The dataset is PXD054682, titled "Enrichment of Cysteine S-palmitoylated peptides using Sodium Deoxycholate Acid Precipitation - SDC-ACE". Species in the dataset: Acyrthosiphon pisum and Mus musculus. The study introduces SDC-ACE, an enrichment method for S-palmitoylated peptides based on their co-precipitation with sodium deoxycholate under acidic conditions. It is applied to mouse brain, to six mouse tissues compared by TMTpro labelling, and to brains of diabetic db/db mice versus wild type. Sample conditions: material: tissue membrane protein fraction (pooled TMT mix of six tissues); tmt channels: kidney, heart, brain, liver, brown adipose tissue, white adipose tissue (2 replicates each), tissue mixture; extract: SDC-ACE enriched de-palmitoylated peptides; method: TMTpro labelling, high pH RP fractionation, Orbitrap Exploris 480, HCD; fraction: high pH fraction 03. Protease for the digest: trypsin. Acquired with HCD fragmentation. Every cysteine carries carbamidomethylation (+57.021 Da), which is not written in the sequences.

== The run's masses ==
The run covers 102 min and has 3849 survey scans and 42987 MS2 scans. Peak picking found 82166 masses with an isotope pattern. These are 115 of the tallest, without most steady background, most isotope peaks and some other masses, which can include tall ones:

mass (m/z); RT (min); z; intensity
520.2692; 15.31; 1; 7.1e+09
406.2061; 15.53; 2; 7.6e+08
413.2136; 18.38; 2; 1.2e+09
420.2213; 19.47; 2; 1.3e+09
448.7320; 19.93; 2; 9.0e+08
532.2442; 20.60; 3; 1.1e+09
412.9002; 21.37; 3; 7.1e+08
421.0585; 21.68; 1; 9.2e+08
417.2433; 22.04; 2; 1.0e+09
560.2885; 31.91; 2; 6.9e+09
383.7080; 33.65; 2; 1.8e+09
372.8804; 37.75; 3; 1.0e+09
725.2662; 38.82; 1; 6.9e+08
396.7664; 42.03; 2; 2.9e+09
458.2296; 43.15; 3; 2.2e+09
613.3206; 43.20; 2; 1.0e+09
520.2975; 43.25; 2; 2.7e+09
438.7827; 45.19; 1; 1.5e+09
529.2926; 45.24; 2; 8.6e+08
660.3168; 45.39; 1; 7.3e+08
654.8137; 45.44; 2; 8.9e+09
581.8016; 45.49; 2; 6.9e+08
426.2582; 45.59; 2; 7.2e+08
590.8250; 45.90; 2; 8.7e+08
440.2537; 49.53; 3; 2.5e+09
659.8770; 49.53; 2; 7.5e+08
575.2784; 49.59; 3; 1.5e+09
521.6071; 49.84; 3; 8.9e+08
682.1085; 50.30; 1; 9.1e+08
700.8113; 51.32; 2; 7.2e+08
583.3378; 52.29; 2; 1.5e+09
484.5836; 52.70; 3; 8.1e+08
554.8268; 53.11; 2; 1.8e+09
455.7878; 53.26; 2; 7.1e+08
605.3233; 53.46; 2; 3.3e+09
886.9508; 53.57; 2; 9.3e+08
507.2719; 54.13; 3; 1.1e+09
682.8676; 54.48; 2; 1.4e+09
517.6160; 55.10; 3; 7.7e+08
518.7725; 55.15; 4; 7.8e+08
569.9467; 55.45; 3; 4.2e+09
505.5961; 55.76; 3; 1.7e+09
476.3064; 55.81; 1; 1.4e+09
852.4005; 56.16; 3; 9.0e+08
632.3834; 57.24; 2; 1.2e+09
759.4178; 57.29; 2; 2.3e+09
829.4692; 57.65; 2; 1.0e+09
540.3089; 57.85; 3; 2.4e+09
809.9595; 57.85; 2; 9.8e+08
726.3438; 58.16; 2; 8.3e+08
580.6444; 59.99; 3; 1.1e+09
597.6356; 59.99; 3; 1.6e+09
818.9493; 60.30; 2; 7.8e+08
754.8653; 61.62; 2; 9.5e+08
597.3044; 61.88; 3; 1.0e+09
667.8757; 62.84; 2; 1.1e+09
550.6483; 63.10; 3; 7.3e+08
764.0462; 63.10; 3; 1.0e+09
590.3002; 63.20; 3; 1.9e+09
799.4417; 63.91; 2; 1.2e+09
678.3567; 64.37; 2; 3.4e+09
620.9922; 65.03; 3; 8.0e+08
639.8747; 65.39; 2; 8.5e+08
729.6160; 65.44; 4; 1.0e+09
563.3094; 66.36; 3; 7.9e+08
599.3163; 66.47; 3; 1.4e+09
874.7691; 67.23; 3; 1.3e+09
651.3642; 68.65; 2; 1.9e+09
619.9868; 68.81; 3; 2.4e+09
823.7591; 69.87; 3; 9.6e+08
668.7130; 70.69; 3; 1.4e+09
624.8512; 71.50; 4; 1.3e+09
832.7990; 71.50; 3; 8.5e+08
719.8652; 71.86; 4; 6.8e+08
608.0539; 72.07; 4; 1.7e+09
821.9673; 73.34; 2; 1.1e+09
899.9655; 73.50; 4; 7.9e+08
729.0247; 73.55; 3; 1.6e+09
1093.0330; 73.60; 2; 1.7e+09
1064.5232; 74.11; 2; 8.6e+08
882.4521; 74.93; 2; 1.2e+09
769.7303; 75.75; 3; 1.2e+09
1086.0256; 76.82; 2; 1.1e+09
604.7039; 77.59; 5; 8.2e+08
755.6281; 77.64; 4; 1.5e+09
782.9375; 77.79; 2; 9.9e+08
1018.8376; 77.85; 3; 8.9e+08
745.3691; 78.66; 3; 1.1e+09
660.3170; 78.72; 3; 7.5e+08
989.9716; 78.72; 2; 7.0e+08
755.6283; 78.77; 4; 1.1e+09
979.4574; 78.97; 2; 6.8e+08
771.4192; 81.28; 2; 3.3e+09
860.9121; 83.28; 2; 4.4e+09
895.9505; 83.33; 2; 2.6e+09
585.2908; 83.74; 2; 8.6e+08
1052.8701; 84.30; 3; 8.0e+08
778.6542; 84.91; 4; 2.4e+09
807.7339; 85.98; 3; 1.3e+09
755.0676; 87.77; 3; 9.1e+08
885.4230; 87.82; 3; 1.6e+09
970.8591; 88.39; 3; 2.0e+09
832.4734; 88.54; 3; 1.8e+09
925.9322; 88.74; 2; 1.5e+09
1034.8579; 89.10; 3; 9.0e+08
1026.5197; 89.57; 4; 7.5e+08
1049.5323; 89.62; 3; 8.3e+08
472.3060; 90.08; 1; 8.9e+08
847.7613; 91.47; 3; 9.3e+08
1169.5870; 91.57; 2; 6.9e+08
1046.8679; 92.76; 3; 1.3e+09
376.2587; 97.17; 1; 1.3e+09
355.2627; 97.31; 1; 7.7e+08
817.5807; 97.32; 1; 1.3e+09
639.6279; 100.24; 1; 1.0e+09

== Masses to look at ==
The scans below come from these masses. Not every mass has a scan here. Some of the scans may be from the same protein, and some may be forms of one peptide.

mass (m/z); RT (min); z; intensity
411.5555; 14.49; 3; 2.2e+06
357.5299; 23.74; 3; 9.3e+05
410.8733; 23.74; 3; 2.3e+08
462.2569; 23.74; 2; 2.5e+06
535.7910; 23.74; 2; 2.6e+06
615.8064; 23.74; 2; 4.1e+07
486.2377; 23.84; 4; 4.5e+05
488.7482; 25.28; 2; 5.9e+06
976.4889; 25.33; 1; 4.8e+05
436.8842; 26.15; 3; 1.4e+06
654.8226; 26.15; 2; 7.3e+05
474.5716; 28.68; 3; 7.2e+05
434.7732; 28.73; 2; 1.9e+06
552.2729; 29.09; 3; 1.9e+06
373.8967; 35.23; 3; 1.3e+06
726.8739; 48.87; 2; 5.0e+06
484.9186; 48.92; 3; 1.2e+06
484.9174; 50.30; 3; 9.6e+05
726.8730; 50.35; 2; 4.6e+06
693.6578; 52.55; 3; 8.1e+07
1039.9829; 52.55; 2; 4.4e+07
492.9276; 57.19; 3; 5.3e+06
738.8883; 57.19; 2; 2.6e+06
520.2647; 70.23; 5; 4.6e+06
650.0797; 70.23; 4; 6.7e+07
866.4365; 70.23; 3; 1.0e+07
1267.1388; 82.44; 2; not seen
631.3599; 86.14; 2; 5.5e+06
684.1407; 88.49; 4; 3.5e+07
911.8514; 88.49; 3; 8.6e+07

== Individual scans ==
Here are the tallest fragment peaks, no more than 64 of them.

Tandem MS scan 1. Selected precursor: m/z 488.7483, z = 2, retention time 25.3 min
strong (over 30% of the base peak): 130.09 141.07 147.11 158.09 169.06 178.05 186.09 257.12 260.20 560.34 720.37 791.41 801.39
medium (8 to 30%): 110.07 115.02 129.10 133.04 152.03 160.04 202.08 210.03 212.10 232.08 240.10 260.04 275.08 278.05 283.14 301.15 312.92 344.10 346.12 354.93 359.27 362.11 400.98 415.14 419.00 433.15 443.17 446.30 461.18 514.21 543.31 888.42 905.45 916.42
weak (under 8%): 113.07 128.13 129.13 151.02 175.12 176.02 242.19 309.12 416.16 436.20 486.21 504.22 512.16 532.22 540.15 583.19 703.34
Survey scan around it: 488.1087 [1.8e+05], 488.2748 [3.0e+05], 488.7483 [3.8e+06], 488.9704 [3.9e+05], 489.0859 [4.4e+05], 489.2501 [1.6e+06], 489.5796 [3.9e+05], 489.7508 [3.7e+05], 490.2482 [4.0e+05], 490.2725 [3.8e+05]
Labelled peaks: y1-H2O (129.10); y1-NH3 (130.09); imm(C(cam)) (133.04); y1 (147.11); a2 (158.09); b2-NH3 (169.06); b2 (186.09); internal-NS (202.08); internal-AC (232.08); b3-NH3 (240.10); y2-H2O (242.19); b3 (257.12); y2 (260.20); internal-CN (275.08); internal-NSV-H2O (283.14); internal-NSV (301.15); internal-CNS-H2O (344.10); internal-NAC (346.12); y3 (359.27); internal-CNS (362.11); internal-ACNS (433.15); y4 (446.30); internal-CNSV (461.18); y5-NH3 (543.31); y5 (560.34); y6-NH3 (703.34); y6 (720.37); y7 (791.41); y8-NH3 (888.42); y8 (905.45)
Matches:
  ANACNSVIK	0.99

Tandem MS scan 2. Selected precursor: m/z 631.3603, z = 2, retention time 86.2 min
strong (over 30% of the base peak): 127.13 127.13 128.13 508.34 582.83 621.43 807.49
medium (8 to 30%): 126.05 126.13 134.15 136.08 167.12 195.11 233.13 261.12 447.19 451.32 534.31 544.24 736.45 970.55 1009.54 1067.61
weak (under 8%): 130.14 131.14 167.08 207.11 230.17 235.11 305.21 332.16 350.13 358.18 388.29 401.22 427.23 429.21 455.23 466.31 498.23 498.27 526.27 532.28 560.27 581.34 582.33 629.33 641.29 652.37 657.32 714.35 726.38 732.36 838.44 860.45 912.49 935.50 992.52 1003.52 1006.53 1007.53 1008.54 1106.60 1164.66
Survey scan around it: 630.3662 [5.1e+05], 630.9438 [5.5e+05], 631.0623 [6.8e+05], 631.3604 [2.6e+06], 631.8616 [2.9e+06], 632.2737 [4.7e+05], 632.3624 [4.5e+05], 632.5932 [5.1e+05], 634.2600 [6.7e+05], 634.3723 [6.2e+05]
Labelled peaks: nothing assigned
Matches: no confident match

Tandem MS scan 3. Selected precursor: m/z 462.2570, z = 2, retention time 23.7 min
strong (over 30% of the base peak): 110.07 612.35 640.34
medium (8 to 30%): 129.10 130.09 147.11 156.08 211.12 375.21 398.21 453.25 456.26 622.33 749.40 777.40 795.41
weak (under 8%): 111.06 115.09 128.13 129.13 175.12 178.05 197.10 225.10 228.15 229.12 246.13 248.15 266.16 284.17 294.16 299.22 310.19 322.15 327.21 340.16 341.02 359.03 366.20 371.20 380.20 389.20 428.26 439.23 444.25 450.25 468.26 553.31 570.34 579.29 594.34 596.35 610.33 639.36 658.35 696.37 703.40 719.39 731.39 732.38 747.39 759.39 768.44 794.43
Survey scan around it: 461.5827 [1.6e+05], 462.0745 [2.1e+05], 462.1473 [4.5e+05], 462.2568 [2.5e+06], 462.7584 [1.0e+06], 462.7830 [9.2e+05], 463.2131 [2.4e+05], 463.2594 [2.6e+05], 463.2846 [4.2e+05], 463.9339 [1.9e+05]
Labelled peaks: imm(H) (110.07); y1-H2O (129.10); y1-NH3 (130.09); y1 (147.11); internal-SH-CO (197.10); b2-NH3 (211.12); internal-SH (225.10); b2 (228.15); internal-VE (229.12); y2-H2O (266.16); y2 (284.17); a3 (299.22); b3-NH3 (310.19); internal-PSH (322.15); b3 (327.21); y3 (371.20); b7-H2O^2 (380.20); b7^2 (389.20); a4 (428.26); b4-NH3 (439.23); y4-H2O (450.25); precursor-H2O^2 (453.25); b4 (456.26); y4 (468.26); b5 (553.31); y5-H2O (579.29); a6 (612.35); b6-H2O (622.33); b6 (640.34); y6 (696.37); a7 (749.40); b7-H2O (759.39); b7 (777.40)
Matches:
  ARVEPSHK	0.99

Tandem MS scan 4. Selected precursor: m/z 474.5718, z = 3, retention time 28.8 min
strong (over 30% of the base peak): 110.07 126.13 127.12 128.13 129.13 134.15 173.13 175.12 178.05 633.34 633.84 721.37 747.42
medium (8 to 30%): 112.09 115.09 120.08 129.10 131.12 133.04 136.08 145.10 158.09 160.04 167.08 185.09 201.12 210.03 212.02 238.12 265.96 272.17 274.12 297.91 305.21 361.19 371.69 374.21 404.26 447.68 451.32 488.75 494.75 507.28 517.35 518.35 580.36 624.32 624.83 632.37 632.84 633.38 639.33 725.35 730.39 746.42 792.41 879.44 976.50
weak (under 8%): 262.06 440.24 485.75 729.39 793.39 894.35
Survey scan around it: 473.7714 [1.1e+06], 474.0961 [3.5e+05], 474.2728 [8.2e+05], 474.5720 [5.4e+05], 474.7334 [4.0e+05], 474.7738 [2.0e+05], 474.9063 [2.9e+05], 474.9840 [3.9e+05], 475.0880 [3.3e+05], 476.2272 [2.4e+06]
Labelled peaks: imm(H) (110.07); imm(R-NH3) (112.09); imm(C(cam)) (133.04); y1-NH3 (158.09); y1 (175.12); y2 (272.17); b2 (274.12); y6^2 (361.19); y9^2 (488.75); y5 (624.32); y6 (721.37); y7 (792.41); y8 (879.44); y9 (976.50)
Matches:
  LCTAPSAPSQHPR	0.99
Likely interfering peptide: SLNDITKR/2 at m/z 473.77, with b2 (201.12); y3 (404.26); y4 (517.35); y5 (632.37); y6 (746.42)

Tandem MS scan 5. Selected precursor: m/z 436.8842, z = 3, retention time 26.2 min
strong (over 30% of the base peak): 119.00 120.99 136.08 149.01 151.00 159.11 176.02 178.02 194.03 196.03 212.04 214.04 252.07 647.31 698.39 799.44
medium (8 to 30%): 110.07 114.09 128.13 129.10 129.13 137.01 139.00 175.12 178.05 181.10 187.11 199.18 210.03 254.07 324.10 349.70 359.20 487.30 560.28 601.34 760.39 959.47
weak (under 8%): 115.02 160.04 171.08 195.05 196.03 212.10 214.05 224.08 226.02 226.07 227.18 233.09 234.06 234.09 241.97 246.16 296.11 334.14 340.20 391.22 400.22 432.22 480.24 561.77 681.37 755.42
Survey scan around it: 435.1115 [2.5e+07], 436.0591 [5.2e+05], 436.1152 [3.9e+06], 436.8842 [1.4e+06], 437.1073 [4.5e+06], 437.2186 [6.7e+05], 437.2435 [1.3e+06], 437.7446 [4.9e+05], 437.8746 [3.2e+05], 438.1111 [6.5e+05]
Labelled peaks: imm(Y) (136.08); a2 (159.11); y1 (175.12); b2 (187.11); internal-PNK (340.20); y6^2 (349.70); y3 (359.20); y7-H2O^2 (391.22); y7^2 (400.22); y8^2 (480.24); y4 (487.30); y9^2 (561.77); y5 (601.34); y6-NH3 (681.37); y6 (698.39); y7 (799.44); y8 (959.47)
Matches:
  SVYCTPNKPSR	0.99

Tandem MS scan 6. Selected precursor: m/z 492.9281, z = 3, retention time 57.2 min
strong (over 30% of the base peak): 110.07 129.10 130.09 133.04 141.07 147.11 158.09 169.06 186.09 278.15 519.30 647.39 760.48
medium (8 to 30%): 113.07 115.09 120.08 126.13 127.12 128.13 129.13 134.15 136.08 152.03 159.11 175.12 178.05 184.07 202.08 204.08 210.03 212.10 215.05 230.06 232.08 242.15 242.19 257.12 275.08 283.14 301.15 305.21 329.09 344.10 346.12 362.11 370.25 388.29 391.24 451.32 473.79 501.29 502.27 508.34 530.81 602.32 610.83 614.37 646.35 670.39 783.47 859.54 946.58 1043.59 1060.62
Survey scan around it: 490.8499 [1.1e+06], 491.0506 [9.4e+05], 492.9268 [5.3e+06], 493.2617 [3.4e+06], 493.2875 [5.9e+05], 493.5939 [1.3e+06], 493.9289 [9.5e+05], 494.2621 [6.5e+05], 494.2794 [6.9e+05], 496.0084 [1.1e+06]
Against scan 1, this peptide measures about 500.28 Da heavier. Recurring here: that scan's b2, b3 and y1. Shifted by that mass: that scan's y2 to 760.48 (y6 here), y3 to 859.54 (y7 here), y4 to 946.58 (y8 here), y5 to 1060.62 (y9 here).
Labelled peaks: y1-H2O (129.10); y1-NH3 (130.09); imm(C(cam)) (133.04); y1 (147.11); a2 (158.09); b2-NH3 (169.06); internal-NS-H2O (184.07); b2 (186.09); internal-NS (202.08); internal-AC-CO (204.08); internal-AC (232.08); internal-QL (242.15); internal-IK (242.19); b3 (257.12); internal-CN (275.08); y2 (278.15); internal-NSV-H2O (283.14); internal-NSV (301.15); internal-CNS-H2O (344.10); internal-NAC (346.12); internal-CNS (362.11); internal-IKQ (370.25); y3 (391.24); y8^2 (473.79); y4-H2O (501.29); y4-NH3 (502.27); y4 (519.30); y9^2 (530.81); y10-NH3^2 (602.32); y10^2 (610.83); y11^2 (646.35); y5 (647.39); y6 (760.48); y7 (859.54); y8 (946.58); y9-NH3 (1043.59); y9 (1060.62)
Matches:
  ANACNSVIKQLMK	0.99

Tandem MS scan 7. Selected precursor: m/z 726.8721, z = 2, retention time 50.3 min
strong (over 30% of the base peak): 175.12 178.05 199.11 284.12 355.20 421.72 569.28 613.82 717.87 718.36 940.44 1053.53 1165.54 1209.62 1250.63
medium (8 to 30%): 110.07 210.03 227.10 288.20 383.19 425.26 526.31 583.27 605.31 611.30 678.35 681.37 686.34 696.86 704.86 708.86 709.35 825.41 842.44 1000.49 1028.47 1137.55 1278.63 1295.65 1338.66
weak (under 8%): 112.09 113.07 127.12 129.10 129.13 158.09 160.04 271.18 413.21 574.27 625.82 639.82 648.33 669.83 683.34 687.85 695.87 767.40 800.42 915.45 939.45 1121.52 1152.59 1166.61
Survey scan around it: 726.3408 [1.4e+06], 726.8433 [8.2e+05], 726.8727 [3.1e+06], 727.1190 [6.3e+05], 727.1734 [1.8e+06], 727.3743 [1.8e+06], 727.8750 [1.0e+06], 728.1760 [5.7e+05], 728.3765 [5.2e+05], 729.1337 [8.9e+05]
Labelled peaks: imm(H) (110.07); imm(R-NH3) (112.09); y1-NH3 (158.09); y1 (175.12); a2 (199.11); b2 (227.10); y2-NH3 (271.18); b3 (284.12); y2 (288.20); a4 (355.20); b4 (383.19); y6-NH3^2 (413.21); y6^2 (421.72); y3 (425.26); y4 (526.31); b10-H2O^2 (574.27); b10^2 (583.27); y10-NH3^2 (605.31); b6 (611.30); y10^2 (613.82); b11^2 (639.82); y11-NH3^2 (669.83); y11^2 (678.35); y5 (686.34); precursor-H2O^2 (717.87); precursor-NH3^2 (718.36); b7 (767.40); y6-NH3 (825.41); y6 (842.44); y7-NH3 (940.44); y8-NH3 (1053.53); a10 (1137.55); y9-NH3 (1152.59); b10 (1165.54); y10-NH3 (1209.62); a11 (1250.63); b11 (1278.63); y11-NH3 (1338.66)
Matches:
  PEGVIDRCTHIR	0.99

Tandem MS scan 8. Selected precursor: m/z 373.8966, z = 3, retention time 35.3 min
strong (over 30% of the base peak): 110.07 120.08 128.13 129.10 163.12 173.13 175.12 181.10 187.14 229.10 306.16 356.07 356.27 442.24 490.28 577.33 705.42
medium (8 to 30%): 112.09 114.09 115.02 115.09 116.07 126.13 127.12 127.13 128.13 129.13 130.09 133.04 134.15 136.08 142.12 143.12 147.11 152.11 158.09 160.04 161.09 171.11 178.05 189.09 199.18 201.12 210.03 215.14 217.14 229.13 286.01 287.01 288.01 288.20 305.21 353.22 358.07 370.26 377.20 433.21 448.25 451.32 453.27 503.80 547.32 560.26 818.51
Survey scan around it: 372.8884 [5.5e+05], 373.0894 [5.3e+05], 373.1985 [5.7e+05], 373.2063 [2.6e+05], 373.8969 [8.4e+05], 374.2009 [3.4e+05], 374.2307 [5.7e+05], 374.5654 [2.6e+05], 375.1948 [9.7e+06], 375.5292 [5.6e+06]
Labelled peaks: imm(R-NH3) (112.09); y1-NH3 (158.09); y1 (175.12); a2 (187.14); b2 (215.14); y2 (288.20); y6^2 (353.22); y8^2 (453.27); y9^2 (503.80); y5 (577.33); y6 (705.42); y7 (818.51)
Matches:
  LTSIKSTTLR	0.99

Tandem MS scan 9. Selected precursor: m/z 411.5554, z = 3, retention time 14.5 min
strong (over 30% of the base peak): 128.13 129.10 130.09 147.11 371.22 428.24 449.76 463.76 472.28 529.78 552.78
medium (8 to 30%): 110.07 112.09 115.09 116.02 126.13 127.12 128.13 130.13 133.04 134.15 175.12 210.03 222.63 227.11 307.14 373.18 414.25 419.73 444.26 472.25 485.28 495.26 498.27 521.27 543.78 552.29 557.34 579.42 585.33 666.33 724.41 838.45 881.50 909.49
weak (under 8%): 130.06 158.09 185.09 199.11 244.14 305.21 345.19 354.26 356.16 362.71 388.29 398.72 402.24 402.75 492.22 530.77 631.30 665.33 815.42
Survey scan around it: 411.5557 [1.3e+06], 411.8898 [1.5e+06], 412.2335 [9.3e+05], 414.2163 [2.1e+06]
Labelled peaks: imm(R-NH3) (112.09); y1-H2O (129.10); y1-NH3 (130.09); imm(C(cam)) (133.04); y1 (147.11); b2-NH3 (227.11); b2 (244.14); y2 (307.14); a3 (345.19); b3-NH3 (356.16); b6-NH3^2 (362.71); b6^2 (371.22); b3 (373.18); b7-NH3^2 (419.73); b7^2 (428.24); a4 (444.26); b8^2 (463.76); b4 (472.25); y4 (492.22); y8^2 (495.26); b9^2 (543.78); a5 (557.34); b5 (585.33); y5-NH3 (631.30); b6-NH3 (724.41); b7-NH3 (838.45); b8-NH3 (909.49)
Matches:
  SREVIRNACK	0.99

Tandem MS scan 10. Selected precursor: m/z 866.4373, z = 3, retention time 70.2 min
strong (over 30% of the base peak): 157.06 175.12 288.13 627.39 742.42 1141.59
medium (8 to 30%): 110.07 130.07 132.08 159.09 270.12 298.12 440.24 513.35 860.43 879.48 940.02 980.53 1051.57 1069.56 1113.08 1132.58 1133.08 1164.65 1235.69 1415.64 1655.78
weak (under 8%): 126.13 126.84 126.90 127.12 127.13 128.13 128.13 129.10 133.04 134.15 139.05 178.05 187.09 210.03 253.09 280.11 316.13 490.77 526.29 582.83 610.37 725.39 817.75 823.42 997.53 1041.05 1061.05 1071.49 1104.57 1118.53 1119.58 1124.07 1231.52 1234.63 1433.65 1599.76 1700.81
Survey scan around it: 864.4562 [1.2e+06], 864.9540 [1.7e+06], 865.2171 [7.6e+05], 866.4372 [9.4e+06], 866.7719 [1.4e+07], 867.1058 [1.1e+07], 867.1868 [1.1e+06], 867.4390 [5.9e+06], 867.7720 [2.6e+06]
Labelled peaks: imm(H) (110.07); imm(C(cam)) (133.04); imm(W) (159.09); y1 (175.12); internal-HD (253.09); a2 (288.13); b2-H2O (298.12); b2 (316.13); y7^2 (440.24); y8^2 (490.77); y4 (513.35); y9^2 (526.29); y10^2 (582.83); y5-NH3 (610.37); y5 (627.39); y6-NH3 (725.39); y6 (742.42); y22^3 (823.42); precursor-H2O^3 (860.43); y7 (879.48); y16^2 (940.02); y8 (980.53); y17^2 (997.53); y18^2 (1041.05); y9 (1051.57); y19-NH3^2 (1061.05); y19^2 (1069.56); b10-H2O (1071.49); y20-NH3^2 (1104.57); y20^2 (1113.08); y21-H2O^2 (1132.58); y21-NH3^2 (1133.08); y21^2 (1141.59); y10 (1164.65); b11-H2O (1231.52); y22^2 (1234.63); y11 (1235.69); b13-H2O (1415.64); b13 (1433.65); b15-H2O (1599.76); b16-H2O (1700.81)
Matches:
  EWGSGSDTLRCLALATHDNPLKR	0.99

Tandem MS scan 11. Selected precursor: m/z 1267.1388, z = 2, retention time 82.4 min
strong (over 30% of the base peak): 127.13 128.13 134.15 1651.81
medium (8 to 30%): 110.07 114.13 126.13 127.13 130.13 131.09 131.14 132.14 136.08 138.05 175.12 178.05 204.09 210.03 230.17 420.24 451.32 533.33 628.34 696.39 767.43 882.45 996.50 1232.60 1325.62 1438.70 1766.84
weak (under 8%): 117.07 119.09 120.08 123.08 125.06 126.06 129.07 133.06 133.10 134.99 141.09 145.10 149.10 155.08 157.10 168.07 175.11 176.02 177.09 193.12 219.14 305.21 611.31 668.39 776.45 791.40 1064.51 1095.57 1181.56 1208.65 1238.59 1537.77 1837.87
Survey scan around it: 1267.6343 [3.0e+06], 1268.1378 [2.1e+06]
Labelled peaks: nothing assigned
Matches: no confident match

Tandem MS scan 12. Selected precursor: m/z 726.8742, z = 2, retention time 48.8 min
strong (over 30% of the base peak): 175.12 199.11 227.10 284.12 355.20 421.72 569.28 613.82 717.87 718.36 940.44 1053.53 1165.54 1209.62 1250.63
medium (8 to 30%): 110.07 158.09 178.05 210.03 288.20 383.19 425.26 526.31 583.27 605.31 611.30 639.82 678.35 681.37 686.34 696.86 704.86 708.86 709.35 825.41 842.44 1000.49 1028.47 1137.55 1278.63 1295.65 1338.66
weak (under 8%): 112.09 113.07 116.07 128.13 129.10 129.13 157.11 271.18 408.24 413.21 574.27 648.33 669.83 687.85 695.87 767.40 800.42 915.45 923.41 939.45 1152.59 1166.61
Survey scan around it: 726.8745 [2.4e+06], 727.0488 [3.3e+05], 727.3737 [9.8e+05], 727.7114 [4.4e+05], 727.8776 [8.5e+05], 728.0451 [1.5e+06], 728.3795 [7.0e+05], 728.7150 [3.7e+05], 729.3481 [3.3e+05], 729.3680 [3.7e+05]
Same precursor as scan 7, but 2 min earlier. The peaks in common include that scan's y2, y3, y4, y5, y6, y6^2, y10^2 and y11^2.
Labelled peaks: imm(H) (110.07); imm(R-NH3) (112.09); y1-H2O (157.11); y1-NH3 (158.09); y1 (175.12); a2 (199.11); b2 (227.10); y2-NH3 (271.18); b3 (284.12); y2 (288.20); a4 (355.20); b4 (383.19); y3-NH3 (408.24); y6-NH3^2 (413.21); y6^2 (421.72); y3 (425.26); y4 (526.31); b10-H2O^2 (574.27); b10^2 (583.27); y10-NH3^2 (605.31); b6 (611.30); y10^2 (613.82); b11^2 (639.82); y11-NH3^2 (669.83); y11^2 (678.35); y5 (686.34); precursor-H2O^2 (717.87); precursor-NH3^2 (718.36); b7 (767.40); y6-NH3 (825.41); y6 (842.44); y7-NH3 (940.44); a9 (1000.49); b9 (1028.47); y8-NH3 (1053.53); a10 (1137.55); y9-NH3 (1152.59); b10 (1165.54); y10-NH3 (1209.62); a11 (1250.63); b11 (1278.63); y11-NH3 (1338.66)
Matches:
  PEGVIDRCTHIR	0.99

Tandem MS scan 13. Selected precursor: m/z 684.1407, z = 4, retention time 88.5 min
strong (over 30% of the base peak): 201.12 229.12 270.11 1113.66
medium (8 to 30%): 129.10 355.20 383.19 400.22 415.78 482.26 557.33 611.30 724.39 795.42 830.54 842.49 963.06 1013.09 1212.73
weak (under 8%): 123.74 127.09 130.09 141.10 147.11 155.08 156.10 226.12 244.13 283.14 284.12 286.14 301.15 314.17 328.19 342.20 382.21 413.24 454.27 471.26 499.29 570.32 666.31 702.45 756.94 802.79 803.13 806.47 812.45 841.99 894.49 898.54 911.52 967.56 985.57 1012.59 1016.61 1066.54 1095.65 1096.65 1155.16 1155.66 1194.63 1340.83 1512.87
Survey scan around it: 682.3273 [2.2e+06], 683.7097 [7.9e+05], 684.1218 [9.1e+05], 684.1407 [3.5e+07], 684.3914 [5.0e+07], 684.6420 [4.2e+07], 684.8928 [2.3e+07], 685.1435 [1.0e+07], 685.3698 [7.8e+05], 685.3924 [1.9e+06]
Labelled peaks: internal-PG-CO (127.09); y1-H2O (129.10); y1-NH3 (130.09); y1 (147.11); internal-PG (155.08); a2 (201.12); b2 (229.12); internal-DK (244.13); internal-PGD (270.11); internal-PAD (284.12); internal-GDI (286.14); internal-GDK (301.15); internal-EIA (314.17); b3 (328.19); internal-IVE (342.20); internal-PGDI (383.19); internal-VGDK (400.22); internal-VEIA (413.24); y7^2 (415.78); a5 (454.27); b5 (482.26); y10^2 (557.33); internal-PGDIVE (611.30); y14^2 (756.94); y23^3 (802.79); y23^3 iso1 (803.13); y15^2 (806.47); y7 (830.54); y16^2 (841.99); y16^2 iso1 (842.49); y17^2 (898.54); y18^2 (963.06); y19^2 (1012.59); y19^2 iso1 (1013.09); y9 (1016.61); y10-H2O (1095.65); y10 (1113.66); y22^2 (1155.16); y22^2 iso1 (1155.66); y11 (1212.73); y12 (1340.83); y14 (1512.87)
Matches:
  DIVPGDIVEIAVGDKVPADIRLTSIK	0.99

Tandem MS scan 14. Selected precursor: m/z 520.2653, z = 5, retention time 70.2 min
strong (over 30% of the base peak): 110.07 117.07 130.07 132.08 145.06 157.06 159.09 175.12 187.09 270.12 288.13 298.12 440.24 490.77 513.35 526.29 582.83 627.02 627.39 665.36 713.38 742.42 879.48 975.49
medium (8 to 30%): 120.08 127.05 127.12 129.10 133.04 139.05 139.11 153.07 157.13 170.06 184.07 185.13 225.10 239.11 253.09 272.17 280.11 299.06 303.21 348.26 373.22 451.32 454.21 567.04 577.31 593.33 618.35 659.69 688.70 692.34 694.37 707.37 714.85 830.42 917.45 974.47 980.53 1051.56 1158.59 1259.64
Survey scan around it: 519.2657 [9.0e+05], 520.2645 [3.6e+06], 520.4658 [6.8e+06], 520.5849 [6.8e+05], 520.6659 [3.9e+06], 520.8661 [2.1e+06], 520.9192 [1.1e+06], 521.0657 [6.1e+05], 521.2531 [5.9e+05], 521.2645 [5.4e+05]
Same neutral mass as scan 10, in a different charge state and at about the same time. Shared peaks include that scan's y6, y7, y7^2, y8, y8^2, y9, y9^2 and y10^2.
Labelled peaks: imm(H) (110.07); internal-GS-CO (117.07); internal-GS-H2O (127.05); imm(C(cam)) (133.04); internal-GS (145.06); internal-LA-CO (157.13); imm(W) (159.09); y1 (175.12); internal-LA (185.13); internal-TH (239.11); internal-HD (253.09); a2 (288.13); b2-H2O (298.12); y2 (303.21); y7^2 (440.24); y8^2 (490.77); y4 (513.35); y9^2 (526.29); y10^2 (582.83); y15^3 (593.33); y11^2 (618.35); y16^3 (627.02); y5 (627.39); y17^3 (665.36); y18^3 (694.37); y19^3 (713.38); y6 (742.42); y7 (879.48); y8 (980.53); y9 (1051.56)
Matches:
  EWGSGSDTLRCLALATHDNPLKR	0.99

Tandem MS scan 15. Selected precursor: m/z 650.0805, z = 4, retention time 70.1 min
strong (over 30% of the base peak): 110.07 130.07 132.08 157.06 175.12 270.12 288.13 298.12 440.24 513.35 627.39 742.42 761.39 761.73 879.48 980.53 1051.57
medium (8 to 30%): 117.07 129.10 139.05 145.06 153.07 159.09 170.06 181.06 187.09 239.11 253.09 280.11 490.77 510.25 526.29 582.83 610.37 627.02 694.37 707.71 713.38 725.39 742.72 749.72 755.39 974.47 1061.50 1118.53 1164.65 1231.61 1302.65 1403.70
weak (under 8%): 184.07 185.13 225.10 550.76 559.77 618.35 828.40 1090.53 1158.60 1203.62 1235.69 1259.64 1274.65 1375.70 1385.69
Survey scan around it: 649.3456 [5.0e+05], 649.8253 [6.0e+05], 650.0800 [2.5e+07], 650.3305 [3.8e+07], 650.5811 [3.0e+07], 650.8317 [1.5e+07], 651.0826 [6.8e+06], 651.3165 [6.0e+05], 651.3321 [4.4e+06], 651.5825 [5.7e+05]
The same neutral mass as scan 14, in a different charge state and at about the same time. Shared peaks include that scan's y8^2, y9, y9^2, y10^2, y11^2, y16^3, y18^3 and y19^3.
Labelled peaks: imm(H) (110.07); internal-GS-CO (117.07); internal-GS (145.06); imm(W) (159.09); y1 (175.12); internal-LA (185.13); internal-TH (239.11); internal-HD (253.09); a2 (288.13); b2-H2O (298.12); y7^2 (440.24); y8^2 (490.77); y4 (513.35); y9^2 (526.29); y10^2 (582.83); y5-NH3 (610.37); y11^2 (618.35); y16^3 (627.02); y5 (627.39); y18^3 (694.37); y19^3 (713.38); y6-NH3 (725.39); y6 (742.42); y21^3 (761.39); y21^3 iso1 (761.73); y7 (879.48); y8 (980.53); y9 (1051.57); y10 (1164.65); y11 (1235.69)
Matches:
  EWGSGSDTLRCLALATHDNPLKR	0.99

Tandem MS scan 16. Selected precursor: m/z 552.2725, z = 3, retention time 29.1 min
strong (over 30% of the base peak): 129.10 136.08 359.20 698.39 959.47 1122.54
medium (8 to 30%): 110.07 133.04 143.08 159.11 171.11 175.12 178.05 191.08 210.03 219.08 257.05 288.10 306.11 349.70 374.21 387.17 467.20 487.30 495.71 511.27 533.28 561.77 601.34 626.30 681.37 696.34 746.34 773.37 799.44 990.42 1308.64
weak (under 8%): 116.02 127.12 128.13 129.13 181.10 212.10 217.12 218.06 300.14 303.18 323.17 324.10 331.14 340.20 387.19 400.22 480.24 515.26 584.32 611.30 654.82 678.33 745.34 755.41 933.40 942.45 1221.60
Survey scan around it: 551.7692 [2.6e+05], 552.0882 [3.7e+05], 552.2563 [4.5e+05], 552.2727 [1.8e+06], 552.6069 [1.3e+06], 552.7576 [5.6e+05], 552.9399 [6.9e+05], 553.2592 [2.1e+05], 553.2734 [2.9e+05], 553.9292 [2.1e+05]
Relative to scan 5, this peptide measures about 346.16 Da heavier. Shared peaks include that scan's y5, y6, y6^2, y7, y7^2, y8, y8^2 and y9^2. Shifted by that mass: that scan's b2 to 533.28 (b5 here).
Labelled peaks: imm(C(cam)) (133.04); imm(Y) (136.08); y1 (175.12); internal-SM-CO (191.08); internal-PN (212.10); internal-SM (219.08); internal-SMS-H2O (288.10); internal-SMS (306.11); internal-YC (324.10); internal-PNK (340.20); y6^2 (349.70); y3 (359.20); y7^2 (400.22); y8^2 (480.24); y4 (487.30); b5-H2O (515.26); b5 (533.28); y9^2 (561.77); y5-NH3 (584.32); y5 (601.34); y10^2 (611.30); y11^2 (654.82); b6-H2O (678.33); y6-NH3 (681.37); b6 (696.34); y6 (698.39); y7 (799.44); y8-NH3 (942.45); y8 (959.47); y9 (1122.54); y10 (1221.60); y11 (1308.64)
Matches:
  KSMSVYCTPNKPSR	0.99
Likely interfering peptide: LGCFDHAQR/2 at m/z 552.26, with b2 (171.11); y2 (303.18); b3 (331.14); y3 (374.21); y4 (511.27); y5 (626.30); y6 (773.37); y7 (933.40); y8 (990.42)

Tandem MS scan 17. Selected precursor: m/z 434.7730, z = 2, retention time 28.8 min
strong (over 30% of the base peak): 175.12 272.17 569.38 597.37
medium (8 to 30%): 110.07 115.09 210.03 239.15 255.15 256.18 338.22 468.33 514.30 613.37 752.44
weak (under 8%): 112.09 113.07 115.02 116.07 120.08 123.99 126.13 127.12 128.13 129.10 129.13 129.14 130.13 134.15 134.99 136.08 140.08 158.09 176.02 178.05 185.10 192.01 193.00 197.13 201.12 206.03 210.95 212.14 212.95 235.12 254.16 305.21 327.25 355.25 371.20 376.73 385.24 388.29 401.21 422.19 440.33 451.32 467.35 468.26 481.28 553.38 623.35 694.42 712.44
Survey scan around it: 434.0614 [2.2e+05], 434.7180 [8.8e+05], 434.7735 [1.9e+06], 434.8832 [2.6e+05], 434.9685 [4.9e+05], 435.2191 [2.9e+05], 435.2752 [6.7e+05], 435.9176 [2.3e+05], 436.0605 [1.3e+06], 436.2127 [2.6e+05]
Labelled peaks: imm(R-NH3) (112.09); y1-NH3 (158.09); y1 (175.12); b2-NH3 (239.15); y2-H2O (254.16); y2-NH3 (255.15); b2 (256.18); y2 (272.17); a3 (327.25); b3-NH3 (338.22); b3 (355.25); y6-NH3^2 (376.73); y6^2 (385.24); y3 (401.21); a4 (440.33); b4 (468.33); y4 (514.30); a5 (569.38); b5 (597.37); y5 (613.37); b6 (694.42); y6-NH3 (752.44)
Matches:
  VRVIEPR	0.99

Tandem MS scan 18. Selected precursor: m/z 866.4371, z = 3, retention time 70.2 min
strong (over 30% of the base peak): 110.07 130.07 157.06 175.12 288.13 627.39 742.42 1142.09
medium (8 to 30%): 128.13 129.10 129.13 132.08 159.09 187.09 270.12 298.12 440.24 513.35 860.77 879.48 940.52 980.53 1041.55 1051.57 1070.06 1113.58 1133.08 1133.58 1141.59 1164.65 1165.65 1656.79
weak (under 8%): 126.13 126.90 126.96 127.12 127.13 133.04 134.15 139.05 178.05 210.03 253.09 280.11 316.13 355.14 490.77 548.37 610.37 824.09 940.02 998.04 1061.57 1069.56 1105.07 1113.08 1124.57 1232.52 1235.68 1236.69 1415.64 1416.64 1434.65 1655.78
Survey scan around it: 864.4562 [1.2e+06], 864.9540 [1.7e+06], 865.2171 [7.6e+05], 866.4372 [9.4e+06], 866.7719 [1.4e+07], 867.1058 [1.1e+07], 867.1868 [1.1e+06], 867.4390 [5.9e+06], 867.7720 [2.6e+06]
The same precursor as scan 10 and at about the same time. Shared peaks include scan 10's y8^2, y9, y10, y11, y16^2, y19^2, y20^2 and y21^2.
Labelled peaks: imm(H) (110.07); imm(C(cam)) (133.04); imm(W) (159.09); y1 (175.12); internal-HD (253.09); a2 (288.13); b2-H2O (298.12); b2 (316.13); b3-H2O (355.14); y7^2 (440.24); y8^2 (490.77); y4 (513.35); y5-NH3 (610.37); y5 (627.39); y6 (742.42); precursor-NH3^3 (860.77); y7 (879.48); y16^2 (940.02); y8 (980.53); y9 (1051.57); y19^2 (1069.56); y20^2 (1113.08); y21-NH3^2 (1133.08); y21-NH3^2 iso1 (1133.58); y21^2 (1141.59); y10 (1164.65); y10 iso1 (1165.65); y11 (1235.68); b13-H2O (1415.64); b13-H2O iso1 (1416.64)
Matches:
  EWGSGSDTLRCLALATHDNPLKR	0.99

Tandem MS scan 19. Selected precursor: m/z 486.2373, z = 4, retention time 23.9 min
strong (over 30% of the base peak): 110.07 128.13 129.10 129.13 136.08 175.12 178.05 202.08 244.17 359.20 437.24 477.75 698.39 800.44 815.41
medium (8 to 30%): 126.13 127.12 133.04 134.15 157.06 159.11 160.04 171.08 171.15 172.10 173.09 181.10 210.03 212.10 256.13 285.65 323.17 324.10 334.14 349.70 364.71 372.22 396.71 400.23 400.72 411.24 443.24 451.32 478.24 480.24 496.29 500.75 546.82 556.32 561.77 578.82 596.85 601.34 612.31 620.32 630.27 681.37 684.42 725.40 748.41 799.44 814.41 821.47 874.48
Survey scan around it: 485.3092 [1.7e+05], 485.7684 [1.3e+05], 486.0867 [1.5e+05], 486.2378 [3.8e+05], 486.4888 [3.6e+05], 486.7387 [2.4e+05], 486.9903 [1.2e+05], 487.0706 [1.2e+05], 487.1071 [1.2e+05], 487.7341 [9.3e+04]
Relative to scan 16, this peptide measures about 287.12 Da heavier. Recurring here: scan 16's y1, y3, y5, y6, y6^2, y7, y8^2 and y9^2.
Labelled peaks: imm(C(cam)) (133.04); imm(Y) (136.08); y1 (175.12); b5^3 (212.10); internal-M[Oxidation]SV (334.14); y6^2 (349.70); y3 (359.20); b3 (400.23); y8^2 (480.24); y9^2 (561.77); y5 (601.34); y6-NH3 (681.37); y6 (698.39); y7 (799.44)
Matches:
  DRKSM[Oxidation]SVYCTPNKPSR	0.99

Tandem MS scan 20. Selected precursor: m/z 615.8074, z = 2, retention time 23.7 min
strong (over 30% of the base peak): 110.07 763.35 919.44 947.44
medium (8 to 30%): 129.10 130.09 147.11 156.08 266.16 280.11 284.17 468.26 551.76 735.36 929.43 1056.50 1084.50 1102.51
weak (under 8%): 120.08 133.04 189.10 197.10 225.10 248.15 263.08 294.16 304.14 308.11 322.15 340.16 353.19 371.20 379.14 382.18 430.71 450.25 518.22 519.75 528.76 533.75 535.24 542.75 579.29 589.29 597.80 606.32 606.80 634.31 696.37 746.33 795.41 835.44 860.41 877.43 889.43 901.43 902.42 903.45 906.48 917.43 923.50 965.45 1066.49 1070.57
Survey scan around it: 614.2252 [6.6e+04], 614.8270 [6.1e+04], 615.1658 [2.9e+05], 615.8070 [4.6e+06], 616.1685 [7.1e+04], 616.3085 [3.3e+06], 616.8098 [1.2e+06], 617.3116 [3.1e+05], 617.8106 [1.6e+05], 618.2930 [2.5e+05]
Compared with scan 3, the neutral mass is about 307.10 Da heavier. The two peak together, so the shorter may have broken off the longer in the ion source. Shared peaks include scan 3's y1, y2, y3, y4 and y6. Shifted by that mass: that scan's b2 to 535.24 (b4 here), b3 to 634.31 (b5 here), b4 to 763.35 (b6 here), b5 to 860.41 (b7 here), b6 to 947.44 (b8 here).
Labelled peaks: imm(H) (110.07); imm(F) (120.08); y1-H2O (129.10); y1-NH3 (130.09); a1 (133.04); y1 (147.11); internal-SH-CO (197.10); internal-SH (225.10); y2-H2O (266.16); a2 (280.11); y2 (284.17); internal-PSH-H2O (304.14); b2 (308.11); internal-PSH (322.15); y3-H2O (353.19); y3 (371.20); b3 (379.14); b6^2 (382.18); b7^2 (430.71); y4-H2O (450.25); y4 (468.26); b4-NH3 (518.22); b9-H2O^2 (533.75); b4 (535.24); b9^2 (542.75); y5-H2O (579.29); a5 (606.32); precursor-H2O^2 (606.80); b5 (634.31); y6 (696.37); a6 (735.36); b6-NH3 (746.33); b6 (763.35); y7-NH3 (835.44); b7 (860.41); y8-NH3 (906.48); a8 (919.44); y8 (923.50); b8-H2O (929.43); b8 (947.44); a9 (1056.50); b9-H2O (1066.49); y9 (1070.57); b9 (1084.50)
Matches:
  CFARVEPSHK	0.99

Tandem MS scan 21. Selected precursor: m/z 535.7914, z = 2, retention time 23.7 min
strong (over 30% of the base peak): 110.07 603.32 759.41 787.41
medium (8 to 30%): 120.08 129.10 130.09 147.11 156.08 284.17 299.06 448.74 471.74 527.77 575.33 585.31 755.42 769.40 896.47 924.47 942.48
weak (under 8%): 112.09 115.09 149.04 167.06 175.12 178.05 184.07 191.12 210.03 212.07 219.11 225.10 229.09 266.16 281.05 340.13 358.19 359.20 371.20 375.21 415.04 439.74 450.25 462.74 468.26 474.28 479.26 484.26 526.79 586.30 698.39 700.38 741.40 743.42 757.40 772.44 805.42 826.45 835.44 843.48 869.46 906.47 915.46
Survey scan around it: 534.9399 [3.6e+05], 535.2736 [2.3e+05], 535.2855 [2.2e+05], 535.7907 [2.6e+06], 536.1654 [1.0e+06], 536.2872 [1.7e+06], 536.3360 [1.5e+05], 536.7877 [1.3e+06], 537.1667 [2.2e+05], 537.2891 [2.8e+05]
Compared with scan 3, the neutral mass is about 147.07 Da heavier. The two peak together, so the shorter may have broken off the longer in the ion source. Recurring here: that scan's y1, y2, y3 and y4. Shifted by that mass: that scan's b2 to 375.21 (b3 here), b3 to 474.28 (b4 here), b4 to 603.32 (b5 here), b5 to 700.38 (b6 here), b6 to 787.41 (b7 here).
Labelled peaks: imm(H) (110.07); imm(R-NH3) (112.09); imm(F) (120.08); y1-H2O (129.10); y1-NH3 (130.09); y1 (147.11); a2 (191.12); b2 (219.11); internal-SH (225.10); y2-H2O (266.16); y2 (284.17); b3-NH3 (358.19); y3 (371.20); b3 (375.21); y4-H2O (450.25); b8^2 (462.74); y4 (468.26); b4 (474.28); precursor-H2O^2 (526.79); a5 (575.33); b5-H2O (585.31); b5-NH3 (586.30); b5 (603.32); b6 (700.38); a7 (759.41); b7-H2O (769.40); b7 (787.41); y7-NH3 (835.44); a8 (896.47); b8 (924.47)
Matches:
  FARVEPSHK	0.99

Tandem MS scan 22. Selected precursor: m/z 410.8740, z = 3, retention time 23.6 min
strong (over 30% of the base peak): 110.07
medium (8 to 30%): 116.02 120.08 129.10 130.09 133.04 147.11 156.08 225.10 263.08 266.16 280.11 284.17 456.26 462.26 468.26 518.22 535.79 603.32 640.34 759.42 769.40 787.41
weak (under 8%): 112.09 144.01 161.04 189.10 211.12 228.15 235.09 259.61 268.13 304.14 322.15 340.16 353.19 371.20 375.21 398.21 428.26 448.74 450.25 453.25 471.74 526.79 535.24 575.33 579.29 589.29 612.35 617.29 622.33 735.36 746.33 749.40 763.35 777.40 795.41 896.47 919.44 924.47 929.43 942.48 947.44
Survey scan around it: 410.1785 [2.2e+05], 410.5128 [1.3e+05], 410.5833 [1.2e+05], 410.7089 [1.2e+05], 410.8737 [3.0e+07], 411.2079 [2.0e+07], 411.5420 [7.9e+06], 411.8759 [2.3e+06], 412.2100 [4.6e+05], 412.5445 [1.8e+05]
Same neutral mass as scan 20, in a different charge state and at about the same time. Shared peaks include scan 20's b4, b6, b8, y1, y2, y3 and y4.
Labelled peaks: imm(H) (110.07); imm(R-NH3) (112.09); imm(F) (120.08); y1-H2O (129.10); y1-NH3 (130.09); a1 (133.04); y1 (147.11); internal-SH (225.10); internal-AR (228.15); b4-NH3^2 (259.61); y2-H2O (266.16); b4^2 (268.13); a2 (280.11); y2 (284.17); internal-PSH-H2O (304.14); internal-PSH (322.15); y3-H2O (353.19); y3 (371.20); y4-H2O (450.25); y8-H2O^2 (453.25); internal-ARVE (456.26); y8^2 (462.26); y4 (468.26); b4-NH3 (518.22); y9-H2O^2 (526.79); b4 (535.24); y9^2 (535.79); y5-H2O (579.29); b5-NH3 (617.29); a6 (735.36); b6-NH3 (746.33); b6 (763.35); a8 (919.44); b8-H2O (929.43); b8 (947.44)
Matches:
  CFARVEPSHK	0.99

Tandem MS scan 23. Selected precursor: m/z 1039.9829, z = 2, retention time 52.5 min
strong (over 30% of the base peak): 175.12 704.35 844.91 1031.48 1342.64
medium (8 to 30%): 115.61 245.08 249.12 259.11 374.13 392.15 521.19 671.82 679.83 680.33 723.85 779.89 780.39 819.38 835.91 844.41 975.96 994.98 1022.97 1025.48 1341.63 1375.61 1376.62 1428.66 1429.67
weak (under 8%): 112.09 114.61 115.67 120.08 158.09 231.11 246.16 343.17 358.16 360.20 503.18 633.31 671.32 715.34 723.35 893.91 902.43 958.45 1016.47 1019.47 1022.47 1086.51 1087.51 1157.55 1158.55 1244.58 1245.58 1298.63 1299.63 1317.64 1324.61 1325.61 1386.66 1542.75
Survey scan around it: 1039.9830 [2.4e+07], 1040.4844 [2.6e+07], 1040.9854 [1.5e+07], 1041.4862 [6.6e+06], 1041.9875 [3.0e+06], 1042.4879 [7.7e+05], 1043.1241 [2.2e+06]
Labelled peaks: imm(R-NH3) (112.09); imm(F) (120.08); y1-NH3 (158.09); y1 (175.12); internal-DE (245.08); y2 (246.16); a2 (249.12); b2-H2O (259.11); y3-NH3 (343.17); internal-DEL (358.16); y3 (360.20); b3-H2O (374.13); b3 (392.15); b4-H2O (503.18); b4 (521.19); y5 (633.31); y12-NH3^2 (671.32); y12-NH3^2 iso1 (671.82); y12^2 (679.83); y6 (704.35); y13^2 (723.35); y14^2 (779.89); y7 (819.38); y15^2 (844.41); y8-NH3 (958.45); precursor-NH3^2 (1031.48); y9-NH3 (1086.51); y9-NH3 iso1 (1087.51); y10-NH3 (1157.55); y10-NH3 iso1 (1158.55); y11-NH3 (1244.58); y11-NH3 iso1 (1245.58); y12-NH3 (1341.63); b12 (1375.61)
Matches:
  EFDELSPSAQRDACLNAR	0.99

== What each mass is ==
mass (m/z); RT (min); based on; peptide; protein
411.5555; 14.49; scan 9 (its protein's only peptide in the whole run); SREVIRNACK; Cluh (rests on one peptide)
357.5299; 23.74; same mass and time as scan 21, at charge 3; FARVEPSHK; Atp2a2 (or a close relative)
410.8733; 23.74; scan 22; CFARVEPSHK; Atp2a2 (or a close relative)
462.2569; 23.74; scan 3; ARVEPSHK; Atp2a2 (or a close relative)
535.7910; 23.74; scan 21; FARVEPSHK; Atp2a2 (or a close relative)
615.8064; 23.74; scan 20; CFARVEPSHK; Atp2a2 (or a close relative)
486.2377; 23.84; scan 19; DRKSM[Oxidation]SVYCTPNKPSR; Atp2a2
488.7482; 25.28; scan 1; ANACNSVIK; Atp2a2
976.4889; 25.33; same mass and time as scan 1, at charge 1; ANACNSVIK; Atp2a2
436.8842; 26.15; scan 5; SVYCTPNKPSR; Atp2a2
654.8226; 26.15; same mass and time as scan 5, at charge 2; SVYCTPNKPSR; Atp2a2
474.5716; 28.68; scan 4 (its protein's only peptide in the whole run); LCTAPSAPSQHPR; Rem1 (rests on one peptide)
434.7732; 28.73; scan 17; VRVIEPR; Coro1a
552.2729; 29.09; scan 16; KSMSVYCTPNKPSR; Atp2a2
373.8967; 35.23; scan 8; LTSIKSTTLR; Atp2a2
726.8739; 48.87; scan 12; PEGVIDRCTHIR; Atp2a2
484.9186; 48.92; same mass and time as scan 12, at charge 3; PEGVIDRCTHIR; Atp2a2
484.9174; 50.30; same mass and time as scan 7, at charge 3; PEGVIDRCTHIR; Atp2a2
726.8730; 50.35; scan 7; PEGVIDRCTHIR; Atp2a2
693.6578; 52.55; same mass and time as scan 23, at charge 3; EFDELSPSAQRDACLNAR; Atp2a2
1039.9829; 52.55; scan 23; EFDELSPSAQRDACLNAR; Atp2a2
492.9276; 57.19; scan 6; ANACNSVIKQLMK; Atp2a2
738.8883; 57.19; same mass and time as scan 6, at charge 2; ANACNSVIKQLMK; Atp2a2
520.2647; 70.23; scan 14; EWGSGSDTLRCLALATHDNPLKR; Atp2a2
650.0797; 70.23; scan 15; EWGSGSDTLRCLALATHDNPLKR; Atp2a2
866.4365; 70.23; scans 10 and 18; EWGSGSDTLRCLALATHDNPLKR; Atp2a2
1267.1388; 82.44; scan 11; unassigned; -
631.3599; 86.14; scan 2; unassigned; -
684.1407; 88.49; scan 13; DIVPGDIVEIAVGDKVPADIRLTSIK; Atp2a2
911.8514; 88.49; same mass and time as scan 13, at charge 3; DIVPGDIVEIAVGDKVPADIRLTSIK; Atp2a2

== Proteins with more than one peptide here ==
- Scans 1, 3, 5, 6, 7, 8, 10, 12, 13, 14, 15, 16, 18, 19, 20, 21, 22 and 23: 13 peptides of Sarcoplasmic/endoplasmic reticulum calcium ATPase 2 (Atp2a2, O55143). These scans cover residues 144-174, 468-480, 490-505, 517-528, 550-572 and 656-683 of its 1044 residues. 3 of the peptides could also come from a close relative.